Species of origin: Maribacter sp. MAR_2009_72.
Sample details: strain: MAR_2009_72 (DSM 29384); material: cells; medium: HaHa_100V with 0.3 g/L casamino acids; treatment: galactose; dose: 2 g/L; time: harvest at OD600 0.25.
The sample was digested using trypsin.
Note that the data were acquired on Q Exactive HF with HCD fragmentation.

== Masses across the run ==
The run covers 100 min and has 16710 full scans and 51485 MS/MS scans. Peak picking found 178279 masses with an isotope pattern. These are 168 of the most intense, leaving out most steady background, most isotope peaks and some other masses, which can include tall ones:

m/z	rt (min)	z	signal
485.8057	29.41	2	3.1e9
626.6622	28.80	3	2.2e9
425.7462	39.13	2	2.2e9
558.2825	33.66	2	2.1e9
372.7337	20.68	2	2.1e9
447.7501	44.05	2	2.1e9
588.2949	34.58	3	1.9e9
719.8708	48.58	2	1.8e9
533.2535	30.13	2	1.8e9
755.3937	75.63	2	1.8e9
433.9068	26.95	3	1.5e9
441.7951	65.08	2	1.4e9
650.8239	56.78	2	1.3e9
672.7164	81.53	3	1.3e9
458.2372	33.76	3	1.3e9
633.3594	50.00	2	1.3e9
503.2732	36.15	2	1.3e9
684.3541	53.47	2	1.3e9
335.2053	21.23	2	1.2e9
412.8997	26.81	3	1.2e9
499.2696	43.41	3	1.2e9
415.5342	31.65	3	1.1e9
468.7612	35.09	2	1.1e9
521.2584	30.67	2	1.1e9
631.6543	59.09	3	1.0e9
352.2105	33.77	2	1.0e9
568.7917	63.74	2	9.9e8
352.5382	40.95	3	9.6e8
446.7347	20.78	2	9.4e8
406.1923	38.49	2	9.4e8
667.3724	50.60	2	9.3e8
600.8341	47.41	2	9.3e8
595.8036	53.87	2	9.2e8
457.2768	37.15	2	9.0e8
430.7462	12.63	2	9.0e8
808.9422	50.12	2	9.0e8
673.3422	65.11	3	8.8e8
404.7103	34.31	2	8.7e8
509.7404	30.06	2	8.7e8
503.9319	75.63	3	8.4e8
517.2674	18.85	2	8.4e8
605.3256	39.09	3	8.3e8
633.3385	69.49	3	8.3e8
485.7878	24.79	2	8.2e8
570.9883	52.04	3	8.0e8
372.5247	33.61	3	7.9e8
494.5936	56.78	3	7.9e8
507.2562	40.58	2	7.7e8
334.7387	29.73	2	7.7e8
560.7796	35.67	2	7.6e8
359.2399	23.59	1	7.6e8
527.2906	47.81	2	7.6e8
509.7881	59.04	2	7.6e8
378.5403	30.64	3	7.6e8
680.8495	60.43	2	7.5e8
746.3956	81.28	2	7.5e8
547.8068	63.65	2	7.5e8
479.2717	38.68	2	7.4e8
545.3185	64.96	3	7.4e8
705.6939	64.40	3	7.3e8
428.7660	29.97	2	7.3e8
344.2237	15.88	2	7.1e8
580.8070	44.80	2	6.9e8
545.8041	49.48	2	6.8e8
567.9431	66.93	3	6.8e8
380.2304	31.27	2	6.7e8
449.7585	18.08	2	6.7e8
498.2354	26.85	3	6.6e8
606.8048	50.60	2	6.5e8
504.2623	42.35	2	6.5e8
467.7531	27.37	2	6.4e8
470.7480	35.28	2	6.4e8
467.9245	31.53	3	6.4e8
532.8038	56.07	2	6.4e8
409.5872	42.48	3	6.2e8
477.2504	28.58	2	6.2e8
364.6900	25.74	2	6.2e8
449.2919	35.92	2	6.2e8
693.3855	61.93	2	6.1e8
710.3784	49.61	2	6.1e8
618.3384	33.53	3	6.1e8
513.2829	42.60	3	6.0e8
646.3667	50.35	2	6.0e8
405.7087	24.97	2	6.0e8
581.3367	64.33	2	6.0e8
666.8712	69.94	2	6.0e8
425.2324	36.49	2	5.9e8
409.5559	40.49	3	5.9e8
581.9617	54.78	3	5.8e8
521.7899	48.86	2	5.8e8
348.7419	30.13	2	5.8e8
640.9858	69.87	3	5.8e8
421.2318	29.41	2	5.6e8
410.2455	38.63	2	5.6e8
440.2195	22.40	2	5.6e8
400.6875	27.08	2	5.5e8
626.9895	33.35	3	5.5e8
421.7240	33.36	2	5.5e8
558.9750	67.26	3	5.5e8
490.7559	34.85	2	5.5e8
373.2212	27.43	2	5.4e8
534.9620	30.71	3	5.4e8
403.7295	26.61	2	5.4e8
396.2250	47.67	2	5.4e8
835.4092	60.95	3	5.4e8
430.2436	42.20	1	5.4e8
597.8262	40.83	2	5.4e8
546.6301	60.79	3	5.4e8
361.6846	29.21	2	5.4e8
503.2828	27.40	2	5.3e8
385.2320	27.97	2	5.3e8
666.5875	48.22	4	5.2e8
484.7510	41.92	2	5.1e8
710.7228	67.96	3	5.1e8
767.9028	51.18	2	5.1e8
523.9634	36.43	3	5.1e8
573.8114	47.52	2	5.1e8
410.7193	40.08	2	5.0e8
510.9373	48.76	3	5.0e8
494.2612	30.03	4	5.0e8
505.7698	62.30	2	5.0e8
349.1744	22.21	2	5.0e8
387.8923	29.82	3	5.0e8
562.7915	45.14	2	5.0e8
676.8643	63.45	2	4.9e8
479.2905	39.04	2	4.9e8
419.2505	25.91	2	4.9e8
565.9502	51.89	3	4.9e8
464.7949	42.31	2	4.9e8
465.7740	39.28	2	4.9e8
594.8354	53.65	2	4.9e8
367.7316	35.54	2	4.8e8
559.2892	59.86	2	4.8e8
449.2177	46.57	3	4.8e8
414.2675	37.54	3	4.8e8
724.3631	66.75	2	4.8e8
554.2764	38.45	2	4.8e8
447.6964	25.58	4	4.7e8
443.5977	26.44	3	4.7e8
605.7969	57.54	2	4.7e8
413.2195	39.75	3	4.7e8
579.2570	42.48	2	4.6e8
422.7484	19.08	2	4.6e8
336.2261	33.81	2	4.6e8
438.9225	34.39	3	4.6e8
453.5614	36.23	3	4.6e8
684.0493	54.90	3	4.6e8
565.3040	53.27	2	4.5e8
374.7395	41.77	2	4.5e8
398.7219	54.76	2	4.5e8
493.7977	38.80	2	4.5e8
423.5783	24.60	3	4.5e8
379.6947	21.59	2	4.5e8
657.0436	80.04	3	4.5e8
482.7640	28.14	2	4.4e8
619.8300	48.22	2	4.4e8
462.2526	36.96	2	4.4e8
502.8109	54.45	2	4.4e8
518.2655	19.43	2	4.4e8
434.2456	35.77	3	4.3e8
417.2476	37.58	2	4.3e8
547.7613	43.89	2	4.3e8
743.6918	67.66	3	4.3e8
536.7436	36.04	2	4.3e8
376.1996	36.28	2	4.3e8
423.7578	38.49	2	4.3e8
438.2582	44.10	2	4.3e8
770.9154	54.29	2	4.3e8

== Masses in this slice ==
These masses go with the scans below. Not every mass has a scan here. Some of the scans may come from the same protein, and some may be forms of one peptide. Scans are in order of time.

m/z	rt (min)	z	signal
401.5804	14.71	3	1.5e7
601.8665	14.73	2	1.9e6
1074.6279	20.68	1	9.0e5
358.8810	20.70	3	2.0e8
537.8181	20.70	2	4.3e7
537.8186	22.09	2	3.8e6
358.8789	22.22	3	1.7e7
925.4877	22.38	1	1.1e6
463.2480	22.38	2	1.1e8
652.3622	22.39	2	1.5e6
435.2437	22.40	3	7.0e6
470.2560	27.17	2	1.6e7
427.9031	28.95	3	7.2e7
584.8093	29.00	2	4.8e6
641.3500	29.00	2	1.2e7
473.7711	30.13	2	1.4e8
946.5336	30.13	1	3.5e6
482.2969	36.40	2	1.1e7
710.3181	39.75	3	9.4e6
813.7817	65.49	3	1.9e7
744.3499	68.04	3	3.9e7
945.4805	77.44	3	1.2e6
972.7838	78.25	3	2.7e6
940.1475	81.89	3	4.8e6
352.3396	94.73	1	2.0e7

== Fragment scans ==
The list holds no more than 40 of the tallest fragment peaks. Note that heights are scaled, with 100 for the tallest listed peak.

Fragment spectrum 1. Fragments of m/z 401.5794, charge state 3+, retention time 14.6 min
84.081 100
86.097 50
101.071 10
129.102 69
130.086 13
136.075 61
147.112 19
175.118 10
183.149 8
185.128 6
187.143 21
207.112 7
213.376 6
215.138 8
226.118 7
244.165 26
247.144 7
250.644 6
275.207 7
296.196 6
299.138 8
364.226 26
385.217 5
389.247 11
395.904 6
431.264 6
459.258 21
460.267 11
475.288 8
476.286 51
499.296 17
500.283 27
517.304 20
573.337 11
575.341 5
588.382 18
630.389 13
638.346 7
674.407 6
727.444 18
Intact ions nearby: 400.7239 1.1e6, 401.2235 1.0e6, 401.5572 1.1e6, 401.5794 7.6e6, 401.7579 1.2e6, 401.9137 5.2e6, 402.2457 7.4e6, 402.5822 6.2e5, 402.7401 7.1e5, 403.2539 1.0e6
Sequence: KLAYPIQNKK
Match confidence: 99%
Other possibilities: nothing close
Source protein: Small ribosomal subunit protein bS6 (rpsF, A0A223VBL3, Maribacter cobaltidurans)
Ions assigned:
84.08	immonium K-NH3
86.10	immonium L/I
101.07	immonium Q
129.10	y1-H2O
130.09	y1-NH3
136.08	immonium Y
147.11	y1
185.13	int. LA
250.64	y4-NH3++
275.21	y2
296.20	b3-NH3
364.23	y6++
389.25	y3
395.90	precursor-NH3+++
459.26	b4-NH3
476.29	b4
499.30	y4-H2O
500.28	y4-NH3
517.30	y4
573.34	b5
630.39	y5
727.44	y6

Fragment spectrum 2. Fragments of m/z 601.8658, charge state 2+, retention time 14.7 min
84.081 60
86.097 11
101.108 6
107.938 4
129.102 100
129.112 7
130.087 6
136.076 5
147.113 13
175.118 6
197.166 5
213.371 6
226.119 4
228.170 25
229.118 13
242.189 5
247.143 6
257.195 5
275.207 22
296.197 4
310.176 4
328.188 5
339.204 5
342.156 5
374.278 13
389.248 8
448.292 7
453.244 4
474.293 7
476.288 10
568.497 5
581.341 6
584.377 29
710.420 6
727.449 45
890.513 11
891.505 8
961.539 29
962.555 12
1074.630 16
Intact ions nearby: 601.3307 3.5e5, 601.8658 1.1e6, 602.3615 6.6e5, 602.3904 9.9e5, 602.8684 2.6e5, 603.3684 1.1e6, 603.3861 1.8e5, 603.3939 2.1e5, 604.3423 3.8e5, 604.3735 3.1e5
The same neutral mass as scan 1, at another charge and at about the same time. Shared peaks include that scan's b4, y1, y2, y3 and y6.
Sequence: KLAYPIQNKK
Match confidence: 99%
Other possibilities: nothing close
Source protein: Small ribosomal subunit protein bS6 (rpsF, A0A223VBL3, Maribacter cobaltidurans)
Ions assigned:
84.08	immonium K-NH3
86.10	immonium L/I
101.11	a1
129.10	y1-H2O
130.09	y1-NH3
136.08	immonium Y
147.11	y1
242.19	b2
257.20	y2-H2O
275.21	y2
296.20	b3-NH3
339.20	int. PIQ
389.25	y3
448.29	a4
453.24	int. PIQN
476.29	b4
581.34	int. PIQNK
710.42	y6-NH3
727.45	y6
890.51	y7
961.54	y8
1074.63	y9

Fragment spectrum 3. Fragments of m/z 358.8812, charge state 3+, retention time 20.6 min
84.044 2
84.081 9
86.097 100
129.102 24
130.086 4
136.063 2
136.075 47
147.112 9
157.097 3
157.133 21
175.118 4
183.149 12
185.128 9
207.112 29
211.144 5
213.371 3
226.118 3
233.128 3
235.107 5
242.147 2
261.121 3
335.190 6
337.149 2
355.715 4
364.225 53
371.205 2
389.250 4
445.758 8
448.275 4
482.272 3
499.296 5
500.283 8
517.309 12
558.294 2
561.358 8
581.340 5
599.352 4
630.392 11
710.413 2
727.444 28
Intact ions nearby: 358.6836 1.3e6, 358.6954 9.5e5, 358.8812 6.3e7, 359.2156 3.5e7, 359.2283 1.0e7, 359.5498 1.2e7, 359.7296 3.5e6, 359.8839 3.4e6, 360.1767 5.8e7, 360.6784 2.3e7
Relative to scan 1, this peptide measures about 128.09 Da lighter. The peaks in common include scan 1's y1, y3, y4, y5, y6 and y6++.
Sequence: LAYPIQNKK
Match confidence: 99%
Other possibilities: nothing close
Source protein: Small ribosomal subunit protein bS6 (rpsF, A0A223VBL3, Maribacter cobaltidurans)
Ions assigned:
84.04	immonium Q-NH3
84.08	immonium K-NH3
86.10	immonium L/I
129.10	y1-H2O
130.09	y1-NH3
136.08	immonium Y
147.11	y1
157.13	a2
183.15	int. PI-CO
185.13	b2
207.11	int. AY-CO
211.14	int. PI
233.13	int. YP-CO
235.11	int. AY
242.15	int. IQ
261.12	int. YP
355.72	y6-NH3++
364.23	y6++
371.21	int. QNK
389.25	y3
445.76	y7++
499.30	y4-H2O
500.28	y4-NH3
517.31	y4
581.34	int. PIQNK
630.39	y5
710.41	y6-NH3
727.44	y6

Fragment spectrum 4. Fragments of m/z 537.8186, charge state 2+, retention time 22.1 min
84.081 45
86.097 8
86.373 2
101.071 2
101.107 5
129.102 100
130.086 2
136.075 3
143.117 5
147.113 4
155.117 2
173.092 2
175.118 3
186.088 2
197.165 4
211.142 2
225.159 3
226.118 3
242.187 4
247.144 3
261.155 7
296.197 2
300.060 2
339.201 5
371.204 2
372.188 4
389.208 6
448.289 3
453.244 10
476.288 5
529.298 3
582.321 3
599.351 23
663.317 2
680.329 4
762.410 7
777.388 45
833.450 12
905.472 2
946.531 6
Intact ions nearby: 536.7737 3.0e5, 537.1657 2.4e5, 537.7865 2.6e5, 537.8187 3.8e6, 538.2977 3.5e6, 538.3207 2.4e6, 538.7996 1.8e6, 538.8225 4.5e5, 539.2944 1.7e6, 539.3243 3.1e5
Against scan 1, this peptide measures about 128.09 Da lighter. The peaks in common include that scan's b4 and y1. Shifted by that mass: that scan's y3 to 261.16 (y2 here), y4 to 389.21 (y3 here), y6 to 599.35 (y5 here).
Sequence: KLAYPIQNK
Match confidence: 99%
Other possibilities: nothing close
Source protein: Small ribosomal subunit protein bS6 (rpsF, A0A223VBL3, Maribacter cobaltidurans)
Ions assigned:
84.08	immonium K-NH3
86.10	immonium L/I
101.07	immonium Q
101.11	a1
129.10	y1-H2O
130.09	y1-NH3
136.08	immonium Y
147.11	y1
225.16	b2-NH3
242.19	b2
261.16	y2
296.20	b3-NH3
339.20	int. PIQ
371.20	y3-H2O
372.19	y3-NH3
389.21	y3
448.29	a4
453.24	int. PIQN
476.29	b4
529.30	precursor-NH3++
582.32	y5-NH3
599.35	y5
762.41	y6
833.45	y7
946.53	y8

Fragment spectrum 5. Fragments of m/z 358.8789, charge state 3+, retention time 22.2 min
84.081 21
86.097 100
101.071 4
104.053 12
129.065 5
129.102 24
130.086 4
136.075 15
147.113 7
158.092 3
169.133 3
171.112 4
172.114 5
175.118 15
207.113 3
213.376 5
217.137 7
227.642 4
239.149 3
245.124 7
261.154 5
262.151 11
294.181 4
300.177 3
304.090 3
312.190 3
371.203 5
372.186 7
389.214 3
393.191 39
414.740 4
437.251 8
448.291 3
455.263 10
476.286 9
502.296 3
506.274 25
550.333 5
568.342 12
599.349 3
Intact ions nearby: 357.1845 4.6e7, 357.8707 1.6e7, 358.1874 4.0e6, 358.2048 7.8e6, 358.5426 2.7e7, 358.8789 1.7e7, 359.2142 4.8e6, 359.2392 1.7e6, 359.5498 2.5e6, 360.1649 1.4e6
Sequence: GAKPTIIMSR as its M+1 isotope
Match confidence: 90%
Other possibilities: nothing close
Source protein: Transcription termination/antitermination protein NusA (nusA, A0A1H4MUA6, Maribacter dokdonensis)
Ions assigned:
84.08	immonium K-NH3
86.10	immonium L/I
101.07	a2
104.05	immonium M
129.07	b2
158.09	y1-NH3
175.12	y1
239.15	b3-H2O
245.12	y2-NH3
262.15	y2
294.18	int. PTI-H2O
312.19	int. PTI
393.19	y3
437.25	b5-H2O
455.26	b5
506.27	y4
550.33	b6-H2O
568.34	b6
Likely interfering peptide: KLAYPIQNK, charge 3, m/z 358.88; its peaks: y1 147.11, y2 261.15, y3 389.21, b4 476.29, y4 502.30, y5 599.35

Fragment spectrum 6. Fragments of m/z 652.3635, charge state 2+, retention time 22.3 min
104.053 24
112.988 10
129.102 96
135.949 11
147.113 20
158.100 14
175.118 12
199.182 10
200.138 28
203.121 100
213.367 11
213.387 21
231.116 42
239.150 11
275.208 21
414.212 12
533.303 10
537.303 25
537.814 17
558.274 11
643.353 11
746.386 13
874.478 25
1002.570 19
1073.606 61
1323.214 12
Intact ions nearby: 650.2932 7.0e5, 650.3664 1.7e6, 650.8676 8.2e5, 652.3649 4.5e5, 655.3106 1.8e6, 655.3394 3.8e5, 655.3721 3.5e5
Sequence: MVAKENWGLKK
Match confidence: 99%
Other possibilities: nothing close
Source protein: Small ribosomal subunit protein bS6 (rpsF, A0A223VBL3, Maribacter cobaltidurans)
Ions assigned:
104.05	immonium M
129.10	y1-H2O
147.11	y1
200.14	int. AK
203.12	a2
231.12	b2
275.21	y2
537.30	y9++
643.35	precursor-H2O++
874.48	y7
1002.57	y8
1073.61	y9

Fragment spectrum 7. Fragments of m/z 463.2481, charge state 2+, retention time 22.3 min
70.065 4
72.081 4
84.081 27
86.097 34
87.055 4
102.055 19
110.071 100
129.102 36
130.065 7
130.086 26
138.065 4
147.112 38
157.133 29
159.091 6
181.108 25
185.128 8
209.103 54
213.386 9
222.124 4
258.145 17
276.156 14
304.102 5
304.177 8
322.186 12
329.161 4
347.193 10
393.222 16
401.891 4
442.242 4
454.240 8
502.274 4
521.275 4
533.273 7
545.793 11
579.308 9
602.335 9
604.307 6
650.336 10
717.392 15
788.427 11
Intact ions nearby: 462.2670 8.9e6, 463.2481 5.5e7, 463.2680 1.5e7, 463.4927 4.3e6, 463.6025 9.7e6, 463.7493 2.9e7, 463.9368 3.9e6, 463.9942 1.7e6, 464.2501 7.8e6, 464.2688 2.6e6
Sequence: HAIAWAEK
Match confidence: 99%
Other possibilities: nothing close
Source protein: Small ribosomal subunit protein bS6 (rpsF, A0A223VBL3, Maribacter cobaltidurans)
Ions assigned:
84.08	immonium K-NH3
86.10	immonium L/I
102.06	immonium E
110.07	immonium H
129.10	y1-H2O
130.09	y1-NH3
147.11	y1
157.13	int. AI-CO
159.09	immonium W
181.11	a2
185.13	int. AI
209.10	b2
258.15	y2-H2O
276.16	y2
304.18	b3-H2O
322.19	b3
329.16	int. AWA
347.19	y3
393.22	b4
442.24	int. AIAW
454.24	precursor-H2O++
533.27	y4
579.31	b5
604.31	y5
650.34	b6
717.39	y6
788.43	y7

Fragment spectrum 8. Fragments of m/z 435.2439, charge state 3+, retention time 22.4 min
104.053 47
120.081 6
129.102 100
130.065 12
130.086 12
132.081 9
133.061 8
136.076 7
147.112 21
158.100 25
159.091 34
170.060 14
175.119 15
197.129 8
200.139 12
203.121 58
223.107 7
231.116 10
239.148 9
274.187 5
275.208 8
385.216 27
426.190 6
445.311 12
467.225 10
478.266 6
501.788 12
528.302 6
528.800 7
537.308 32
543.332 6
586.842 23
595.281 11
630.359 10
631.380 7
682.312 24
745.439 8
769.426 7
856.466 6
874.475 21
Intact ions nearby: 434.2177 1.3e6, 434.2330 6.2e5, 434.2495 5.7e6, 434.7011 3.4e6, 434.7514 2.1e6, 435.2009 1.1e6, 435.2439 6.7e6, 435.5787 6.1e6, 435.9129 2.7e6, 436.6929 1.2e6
Same neutral mass as scan 6, in a different charge state and at about the same time. Recurring here: scan 6's b2, y1, y2, y7 and y9++.
Sequence: MVAKENWGLKK
Match confidence: 99%
Other possibilities: nothing close
Source protein: Small ribosomal subunit protein bS6 (rpsF, A0A223VBL3, Maribacter cobaltidurans)
Ions assigned:
104.05	immonium M
129.10	y1-H2O
130.09	y1-NH3
147.11	y1
159.09	immonium W
200.14	int. AK
203.12	a2
231.12	b2
275.21	y2
445.31	y4
501.79	y8++
528.30	y9-H2O++
528.80	y9-NH3++
537.31	y9++
586.84	y10++
745.44	y6
856.47	y7-H2O
874.48	y7

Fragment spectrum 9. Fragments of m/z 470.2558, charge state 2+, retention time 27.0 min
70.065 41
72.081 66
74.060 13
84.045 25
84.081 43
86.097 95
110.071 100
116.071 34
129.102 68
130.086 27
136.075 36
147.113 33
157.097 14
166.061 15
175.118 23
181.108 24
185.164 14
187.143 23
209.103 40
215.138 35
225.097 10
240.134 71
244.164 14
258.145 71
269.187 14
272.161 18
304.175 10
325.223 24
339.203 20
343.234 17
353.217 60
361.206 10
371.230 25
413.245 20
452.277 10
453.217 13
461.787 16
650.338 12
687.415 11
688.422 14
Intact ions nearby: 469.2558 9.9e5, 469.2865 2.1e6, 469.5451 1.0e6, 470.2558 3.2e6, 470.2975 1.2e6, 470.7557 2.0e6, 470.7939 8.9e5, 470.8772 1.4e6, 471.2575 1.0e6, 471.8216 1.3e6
Relative to scan 7, the neutral mass is about 14.02 Da heavier. The peaks in common include scan 7's b2, b6 and y1. Shifted by that mass: scan 7's y3 to 361.21.
Sequence: HAIAWAE(+14.02)K
Match confidence: 90%
Other possibilities: nothing close
Source protein: Small ribosomal subunit protein bS6 (rpsF, A0A223VBL3, Maribacter cobaltidurans)
Ions assigned:
84.08	immonium K-NH3
86.10	immonium L/I
110.07	immonium H
129.10	y1-H2O
130.09	y1-NH3
147.11	y1
181.11	a2
209.10	b2
272.16	y2-H2O
304.18	b3-H2O
361.21	y3
650.34	b6

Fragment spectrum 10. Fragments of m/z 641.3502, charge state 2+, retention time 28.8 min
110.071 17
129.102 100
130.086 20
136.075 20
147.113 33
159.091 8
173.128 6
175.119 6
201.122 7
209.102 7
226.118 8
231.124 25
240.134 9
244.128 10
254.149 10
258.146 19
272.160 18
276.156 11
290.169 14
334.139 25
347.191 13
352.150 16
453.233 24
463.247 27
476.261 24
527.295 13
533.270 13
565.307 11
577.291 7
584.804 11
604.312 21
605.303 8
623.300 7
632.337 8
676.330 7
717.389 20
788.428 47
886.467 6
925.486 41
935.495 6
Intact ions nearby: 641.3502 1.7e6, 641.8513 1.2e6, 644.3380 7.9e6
Compared with scan 7, the neutral mass is about 356.20 Da heavier. Recurring here: that scan's y1, y2, y3, y4, y5, y6 and y7. Moved by the same mass: scan 7's b2 to 565.31 (b5 here).
Sequence: LDKHAIAWAEK
Match confidence: 99%
Other possibilities: nothing close
Source protein: Small ribosomal subunit protein bS6 (rpsF, A0A223VBL3, Maribacter cobaltidurans)
Ions assigned:
110.07	immonium H
129.10	y1-H2O
130.09	y1-NH3
147.11	y1
159.09	immonium W
201.12	a2
209.10	int. HA
244.13	int. DK
258.15	y2-H2O
276.16	y2
347.19	y3
463.25	y8++
476.26	b4-H2O
527.30	y9++
533.27	y4
565.31	b5
584.80	y10++
604.31	y5
632.34	precursor-H2O++
717.39	y6
788.43	y7
925.49	y8

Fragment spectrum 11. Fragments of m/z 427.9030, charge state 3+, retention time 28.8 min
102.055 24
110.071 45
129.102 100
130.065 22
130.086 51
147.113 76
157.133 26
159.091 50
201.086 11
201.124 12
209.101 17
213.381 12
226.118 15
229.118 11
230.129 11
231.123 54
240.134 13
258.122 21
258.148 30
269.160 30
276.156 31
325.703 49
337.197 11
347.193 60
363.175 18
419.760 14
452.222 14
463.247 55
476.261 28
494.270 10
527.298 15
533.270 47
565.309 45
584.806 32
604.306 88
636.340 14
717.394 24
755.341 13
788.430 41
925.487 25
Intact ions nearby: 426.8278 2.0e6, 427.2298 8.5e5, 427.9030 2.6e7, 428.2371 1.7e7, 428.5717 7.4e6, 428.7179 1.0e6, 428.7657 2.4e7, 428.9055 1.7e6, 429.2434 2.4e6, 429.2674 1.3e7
Same neutral mass as scan 10, at another charge and at about the same time. Shared peaks include that scan's y4, y5, y6, y7, y8, y8++, y9++ and y10++.
Sequence: LDKHAIAWAEK
Match confidence: 99%
Other possibilities: nothing close
Source protein: Small ribosomal subunit protein bS6 (rpsF, A0A223VBL3, Maribacter cobaltidurans)
Ions assigned:
102.06	immonium E
110.07	immonium H
129.10	y1-H2O
130.09	y1-NH3
147.11	y1
159.09	immonium W
201.09	int. AE
201.12	a2
209.10	int. HA
229.12	b2
230.13	int. AW-CO
258.12	int. AW
258.15	y2-H2O
276.16	y2
337.20	int. KHA
347.19	y3
452.22	int. DKHA
463.25	y8++
476.26	b4-H2O
494.27	b4
527.30	y9++
533.27	y4
565.31	b5
584.81	y10++
604.31	y5
717.39	y6
788.43	y7
925.49	y8

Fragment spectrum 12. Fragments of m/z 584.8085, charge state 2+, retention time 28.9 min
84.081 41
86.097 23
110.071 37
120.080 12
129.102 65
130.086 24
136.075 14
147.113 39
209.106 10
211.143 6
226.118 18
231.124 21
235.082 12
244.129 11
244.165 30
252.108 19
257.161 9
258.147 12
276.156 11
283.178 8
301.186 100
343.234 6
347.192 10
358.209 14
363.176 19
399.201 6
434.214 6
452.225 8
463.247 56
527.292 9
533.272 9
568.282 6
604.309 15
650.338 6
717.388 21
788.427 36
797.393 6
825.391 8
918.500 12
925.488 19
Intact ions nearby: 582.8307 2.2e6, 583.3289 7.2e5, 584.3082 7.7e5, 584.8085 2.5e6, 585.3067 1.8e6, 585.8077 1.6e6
Relative to scan 10, the neutral mass is about 113.08 Da lighter. The two peak together, so the shorter may have broken off the longer in the ion source. The peaks in common include scan 10's y3, y4, y5, y6, y7, y8, y8++ and y9++. Shifted by that mass: that scan's b5 to 452.23 (b4 here).
Sequence: DKHAIAWAEK
Match confidence: 99%
Other possibilities: nothing close
Source protein: Small ribosomal subunit protein bS6 (rpsF, A0A223VBL3, Maribacter cobaltidurans)
Ions assigned:
84.08	immonium K-NH3
86.10	immonium L/I
110.07	immonium H
129.10	y1-H2O
130.09	y1-NH3
147.11	y1
226.12	b2-H2O
244.13	b2
258.15	y2-H2O
276.16	y2
347.19	y3
363.18	b3-H2O
434.21	b4-H2O
452.23	b4
463.25	y8++
527.29	y9++
533.27	y4
604.31	y5
717.39	y6
788.43	y7
925.49	y8

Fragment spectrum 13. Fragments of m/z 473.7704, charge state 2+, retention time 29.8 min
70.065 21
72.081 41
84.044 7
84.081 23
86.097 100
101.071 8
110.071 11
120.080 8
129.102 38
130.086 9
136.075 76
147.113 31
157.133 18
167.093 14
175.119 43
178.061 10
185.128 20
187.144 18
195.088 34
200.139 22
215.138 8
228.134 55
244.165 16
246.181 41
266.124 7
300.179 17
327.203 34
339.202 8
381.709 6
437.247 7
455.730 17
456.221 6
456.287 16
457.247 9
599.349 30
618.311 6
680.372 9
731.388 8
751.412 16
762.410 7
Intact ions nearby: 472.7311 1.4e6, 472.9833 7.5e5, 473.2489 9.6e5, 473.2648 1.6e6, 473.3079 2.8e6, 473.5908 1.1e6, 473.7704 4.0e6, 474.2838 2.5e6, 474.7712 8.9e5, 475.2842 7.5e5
Relative to scan 3, this peptide measures about 128.10 Da lighter. Shared peaks include scan 3's b2 and y1. Moved by the same mass, divided by the ion's charge: that scan's y6 to 599.35 (y5 here), y6++ to 300.18 (y5++ here), y7++ to 381.71 (y6++ here).
Sequence: LAYPIQNK
Match confidence: 90%
Other possibilities: nothing close
Source protein: Small ribosomal subunit protein bS6 (rpsF, A0A223VBL3, Maribacter cobaltidurans)
Ions assigned:
70.07	immonium P
84.04	immonium Q-NH3
84.08	immonium K-NH3
86.10	immonium L/I
101.07	immonium Q
129.10	y1-H2O
130.09	y1-NH3
136.08	immonium Y
147.11	y1
157.13	a2
185.13	b2
300.18	y5++
339.20	int. PIQ
381.71	y6++
599.35	y5
762.41	y6

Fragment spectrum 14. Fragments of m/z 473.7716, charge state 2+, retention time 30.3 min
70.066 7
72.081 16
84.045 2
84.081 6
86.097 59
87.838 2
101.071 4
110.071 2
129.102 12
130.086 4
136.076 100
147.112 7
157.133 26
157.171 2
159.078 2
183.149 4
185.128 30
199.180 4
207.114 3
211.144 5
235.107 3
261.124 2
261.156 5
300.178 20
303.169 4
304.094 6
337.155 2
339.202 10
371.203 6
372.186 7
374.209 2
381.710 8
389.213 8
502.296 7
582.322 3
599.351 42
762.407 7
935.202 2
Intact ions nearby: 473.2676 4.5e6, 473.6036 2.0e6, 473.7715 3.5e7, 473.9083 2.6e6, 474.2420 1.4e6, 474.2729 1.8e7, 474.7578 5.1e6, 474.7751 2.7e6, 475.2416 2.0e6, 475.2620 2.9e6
Same precursor as scan 13. Recurring here: that scan's b2, y1, y5, y5++, y6 and y6++.
Sequence: LAYPIQNK
Match confidence: 99%
Other possibilities: nothing close
Source protein: Small ribosomal subunit protein bS6 (rpsF, A0A223VBL3, Maribacter cobaltidurans)
Ions assigned:
70.07	immonium P
84.05	immonium Q-NH3
84.08	immonium K-NH3
86.10	immonium L/I
101.07	immonium Q
129.10	y1-H2O
130.09	y1-NH3
136.08	immonium Y
147.11	y1
157.13	a2
183.15	int. PI-CO
185.13	b2
207.11	int. AY-CO
211.14	int. PI
235.11	int. AY
261.12	int. YP
261.16	y2
300.18	y5++
339.20	int. PIQ
371.20	y3-H2O
372.19	y3-NH3
374.21	int. YPI
381.71	y6++
389.21	y3
502.30	y4
582.32	y5-NH3
599.35	y5
762.41	y6

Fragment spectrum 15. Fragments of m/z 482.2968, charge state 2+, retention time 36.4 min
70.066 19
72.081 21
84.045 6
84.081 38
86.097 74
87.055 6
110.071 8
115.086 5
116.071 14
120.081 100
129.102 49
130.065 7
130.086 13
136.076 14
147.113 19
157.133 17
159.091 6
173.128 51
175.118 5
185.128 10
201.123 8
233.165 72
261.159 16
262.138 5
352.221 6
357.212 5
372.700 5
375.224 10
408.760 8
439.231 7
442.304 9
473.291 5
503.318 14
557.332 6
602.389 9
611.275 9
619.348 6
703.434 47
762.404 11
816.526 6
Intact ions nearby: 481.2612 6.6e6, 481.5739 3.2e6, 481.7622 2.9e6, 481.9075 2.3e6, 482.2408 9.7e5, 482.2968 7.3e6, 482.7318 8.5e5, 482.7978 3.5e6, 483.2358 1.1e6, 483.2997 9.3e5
Sequence: FLTVKLDK
Match confidence: 99%
Other possibilities: nothing close
Source protein: Small ribosomal subunit protein bS6 (rpsF, A0A223VBL3, Maribacter cobaltidurans)
Ions assigned:
72.08	immonium V
84.08	immonium K-NH3
86.10	immonium L/I
120.08	immonium F
129.10	y1-H2O
130.09	y1-NH3
147.11	y1
173.13	int. TV-CO
201.12	int. TV
233.17	a2
261.16	b2
262.14	y2
352.22	y6++
357.21	y3-H2O
375.22	y3
408.76	y7++
442.30	int. LTVK
473.29	precursor-H2O++
503.32	y4
602.39	y5
703.43	y6
816.53	y7

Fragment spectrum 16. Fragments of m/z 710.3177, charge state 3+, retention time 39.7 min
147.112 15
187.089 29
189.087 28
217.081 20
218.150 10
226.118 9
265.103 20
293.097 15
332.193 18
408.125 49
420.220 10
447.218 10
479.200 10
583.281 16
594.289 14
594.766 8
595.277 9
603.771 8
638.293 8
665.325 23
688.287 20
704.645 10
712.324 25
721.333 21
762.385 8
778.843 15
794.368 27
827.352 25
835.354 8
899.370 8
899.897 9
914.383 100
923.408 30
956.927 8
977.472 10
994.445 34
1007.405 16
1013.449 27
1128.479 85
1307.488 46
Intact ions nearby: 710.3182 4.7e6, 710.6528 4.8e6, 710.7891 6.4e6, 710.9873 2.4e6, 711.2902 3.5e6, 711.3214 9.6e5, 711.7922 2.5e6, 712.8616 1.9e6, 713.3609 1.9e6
Sequence: unknown

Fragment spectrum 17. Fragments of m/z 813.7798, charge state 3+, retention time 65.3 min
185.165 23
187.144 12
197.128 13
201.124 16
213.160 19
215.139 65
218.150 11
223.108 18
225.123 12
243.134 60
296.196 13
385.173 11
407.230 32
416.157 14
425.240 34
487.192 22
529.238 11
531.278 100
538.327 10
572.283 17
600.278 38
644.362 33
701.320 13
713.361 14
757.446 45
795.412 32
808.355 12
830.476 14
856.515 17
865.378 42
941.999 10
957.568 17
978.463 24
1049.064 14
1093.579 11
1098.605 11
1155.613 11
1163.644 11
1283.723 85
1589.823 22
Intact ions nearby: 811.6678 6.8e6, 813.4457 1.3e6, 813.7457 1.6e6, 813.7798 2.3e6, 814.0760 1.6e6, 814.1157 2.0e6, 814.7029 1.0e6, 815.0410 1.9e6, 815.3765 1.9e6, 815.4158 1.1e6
Sequence: ELVTIAYDHIPTQTVLLPSEAK as its M+1 isotope
Match confidence: 90%
Other possibilities: nothing close
Ions assigned:
185.17	int. LV-CO
201.12	y2-NH3
213.16	int. LV
215.14	a2
218.15	y2
225.12	b2-H2O
243.13	b2
385.17	int. PSEA
416.16	int. YDH
425.24	b4-H2O
487.19	int. AYDH
529.24	int. YDHI
531.28	y5
538.33	b5-H2O
644.36	y6
757.45	y7
856.52	y8
942.00	y17++
957.57	y9
1049.06	y19++
1098.61	y20++
1155.61	b10
1283.72	y12

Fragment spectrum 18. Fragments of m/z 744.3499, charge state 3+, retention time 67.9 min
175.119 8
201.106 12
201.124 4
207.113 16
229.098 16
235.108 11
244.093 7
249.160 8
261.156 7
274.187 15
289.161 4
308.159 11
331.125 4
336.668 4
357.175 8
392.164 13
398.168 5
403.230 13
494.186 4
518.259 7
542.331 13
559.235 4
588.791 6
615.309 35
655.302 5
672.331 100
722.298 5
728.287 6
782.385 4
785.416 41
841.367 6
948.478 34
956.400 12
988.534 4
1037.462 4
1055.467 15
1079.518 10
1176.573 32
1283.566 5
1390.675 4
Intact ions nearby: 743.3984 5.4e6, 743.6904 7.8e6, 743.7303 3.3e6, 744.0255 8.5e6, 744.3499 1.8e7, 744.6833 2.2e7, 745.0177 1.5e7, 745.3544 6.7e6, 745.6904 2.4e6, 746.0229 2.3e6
Sequence: not identified

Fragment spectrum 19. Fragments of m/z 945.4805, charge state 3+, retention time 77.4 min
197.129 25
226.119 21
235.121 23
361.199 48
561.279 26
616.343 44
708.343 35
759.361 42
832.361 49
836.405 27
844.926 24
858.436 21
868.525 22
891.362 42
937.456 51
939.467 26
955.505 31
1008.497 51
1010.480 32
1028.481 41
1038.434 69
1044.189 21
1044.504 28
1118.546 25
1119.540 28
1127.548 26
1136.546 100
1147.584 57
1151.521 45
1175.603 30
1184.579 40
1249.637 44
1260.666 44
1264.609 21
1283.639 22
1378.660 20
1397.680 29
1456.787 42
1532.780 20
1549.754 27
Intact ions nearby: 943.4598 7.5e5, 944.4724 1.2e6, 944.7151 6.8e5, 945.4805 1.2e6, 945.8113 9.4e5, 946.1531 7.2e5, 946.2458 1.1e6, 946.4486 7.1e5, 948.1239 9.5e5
Sequence: M(+15.99)NHYETVFILNPVLSDVQIEETVK
Match confidence: 90%
Other possibilities: nothing close
Source protein: Small ribosomal subunit protein bS6 (rpsF, A0A223VBL3, Maribacter cobaltidurans)
Ions assigned:
891.36	b7
939.47	precursor-H2O+++
1038.43	b8
1147.58	y10
1151.52	b9
1260.67	y11
1264.61	b10
1456.79	y13

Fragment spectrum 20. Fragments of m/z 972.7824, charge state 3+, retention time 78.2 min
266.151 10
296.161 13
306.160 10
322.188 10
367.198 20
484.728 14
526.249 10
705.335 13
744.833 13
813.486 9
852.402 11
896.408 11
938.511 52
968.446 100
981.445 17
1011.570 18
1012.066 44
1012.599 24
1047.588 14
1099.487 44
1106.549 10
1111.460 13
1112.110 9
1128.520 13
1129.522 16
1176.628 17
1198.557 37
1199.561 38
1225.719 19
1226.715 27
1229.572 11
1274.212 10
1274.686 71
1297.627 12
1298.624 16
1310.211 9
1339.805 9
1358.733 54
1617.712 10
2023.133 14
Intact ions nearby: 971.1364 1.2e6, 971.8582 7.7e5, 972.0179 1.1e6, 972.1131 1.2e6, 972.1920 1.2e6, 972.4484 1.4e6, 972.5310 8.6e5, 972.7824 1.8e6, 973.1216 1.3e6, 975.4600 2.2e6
Sequence: SGFYHLFEFTSTGEVVM(+15.99)PYEQEFR
Match confidence: 90%
Other possibilities: nothing close
Source protein: Small ribosomal subunit protein bS6 (rpsF, A0A223VBL3, Maribacter cobaltidurans)
Ions assigned:
322.19	y2
484.73	y7++
705.34	b6
852.40	b7
968.45	y7
981.45	b8
1128.52	b9
1129.52	b9 isotope
1229.57	b10

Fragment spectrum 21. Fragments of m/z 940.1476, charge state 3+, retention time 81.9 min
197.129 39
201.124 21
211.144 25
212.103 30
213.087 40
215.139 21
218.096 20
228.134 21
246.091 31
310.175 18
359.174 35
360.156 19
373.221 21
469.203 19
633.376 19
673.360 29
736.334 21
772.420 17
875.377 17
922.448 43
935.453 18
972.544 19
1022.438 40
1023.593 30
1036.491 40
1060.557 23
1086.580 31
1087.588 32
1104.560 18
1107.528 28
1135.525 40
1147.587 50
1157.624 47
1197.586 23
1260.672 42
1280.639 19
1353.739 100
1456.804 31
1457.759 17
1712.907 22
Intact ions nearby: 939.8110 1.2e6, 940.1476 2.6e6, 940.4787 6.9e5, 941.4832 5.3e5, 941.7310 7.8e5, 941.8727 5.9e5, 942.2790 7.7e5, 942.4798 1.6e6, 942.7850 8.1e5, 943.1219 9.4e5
Against scan 19, this peptide measures about 16.00 Da lighter. The peaks in common include scan 19's y10, y11 and y13. Moved by the same mass: scan 19's b7 to 875.38, b8 to 1022.44, b9 to 1135.53.
Sequence: MNHYETVFILNPVLSDVQIEETVK
Match confidence: 90%
Other possibilities: nothing close
Source protein: Small ribosomal subunit protein bS6 (rpsF, A0A223VBL3, Maribacter cobaltidurans)
Ions assigned:
218.10	a2
246.09	b2
875.38	b7
972.54	y17++
1022.44	b8
1060.56	y9
1107.53	a9
1135.53	b9
1147.59	y10
1260.67	y11
1456.80	y13
Likely interfering peptide: NMITEFIAANPDFPVANSLVYSIYK, charge 3, m/z 939.81; its peaks: y2 310.18, b3 359.17, y5 673.36, b6 736.33, y9 1086.58, y10 1157.62, y12 1353.74

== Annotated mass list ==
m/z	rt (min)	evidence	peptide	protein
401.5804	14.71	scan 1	KLAYPIQNKK	rpsF
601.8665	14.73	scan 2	KLAYPIQNKK	rpsF
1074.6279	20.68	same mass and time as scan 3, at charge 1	LAYPIQNKK	rpsF
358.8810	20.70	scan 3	LAYPIQNKK	rpsF
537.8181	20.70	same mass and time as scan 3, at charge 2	LAYPIQNKK	rpsF
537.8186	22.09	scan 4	KLAYPIQNK	rpsF
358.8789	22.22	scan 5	GAKPTIIMSR as its M+1 isotope	nusA
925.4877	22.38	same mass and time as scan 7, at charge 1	HAIAWAEK	rpsF
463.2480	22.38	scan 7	HAIAWAEK	rpsF
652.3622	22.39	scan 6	MVAKENWGLKK	rpsF
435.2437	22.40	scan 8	MVAKENWGLKK	rpsF
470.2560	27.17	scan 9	HAIAWAE(+14.02)K	rpsF
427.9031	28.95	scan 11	LDKHAIAWAEK	rpsF
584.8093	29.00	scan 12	DKHAIAWAEK	rpsF
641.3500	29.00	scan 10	LDKHAIAWAEK	rpsF
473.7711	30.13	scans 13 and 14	LAYPIQNK	rpsF
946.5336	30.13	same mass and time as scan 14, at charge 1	LAYPIQNK	rpsF
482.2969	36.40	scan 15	FLTVKLDK	rpsF
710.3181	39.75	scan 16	not assigned	-
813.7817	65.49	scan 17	ELVTIAYDHIPTQTVLLPSEAK as its M+1 isotope	-
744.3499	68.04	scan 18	not assigned	-
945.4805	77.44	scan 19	M(+15.99)NHYETVFILNPVLSDVQIEETVK	rpsF
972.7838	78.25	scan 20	SGFYHLFEFTSTGEVVM(+15.99)PYEQEFR	rpsF
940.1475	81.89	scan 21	MNHYETVFILNPVLSDVQIEETVK	rpsF
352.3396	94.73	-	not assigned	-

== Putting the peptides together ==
- Scans 1, 2, 3, 4, 6, 7, 8, 9, 10, 11, 12, 13, 14, 15, 19, 20 and 21: 11 peptides of Small ribosomal subunit protein bS6 (rpsF, A0A223VBL3, Maribacter cobaltidurans). These scans cover residues 1-24, 37-80 and 88-103 of its 113 residues.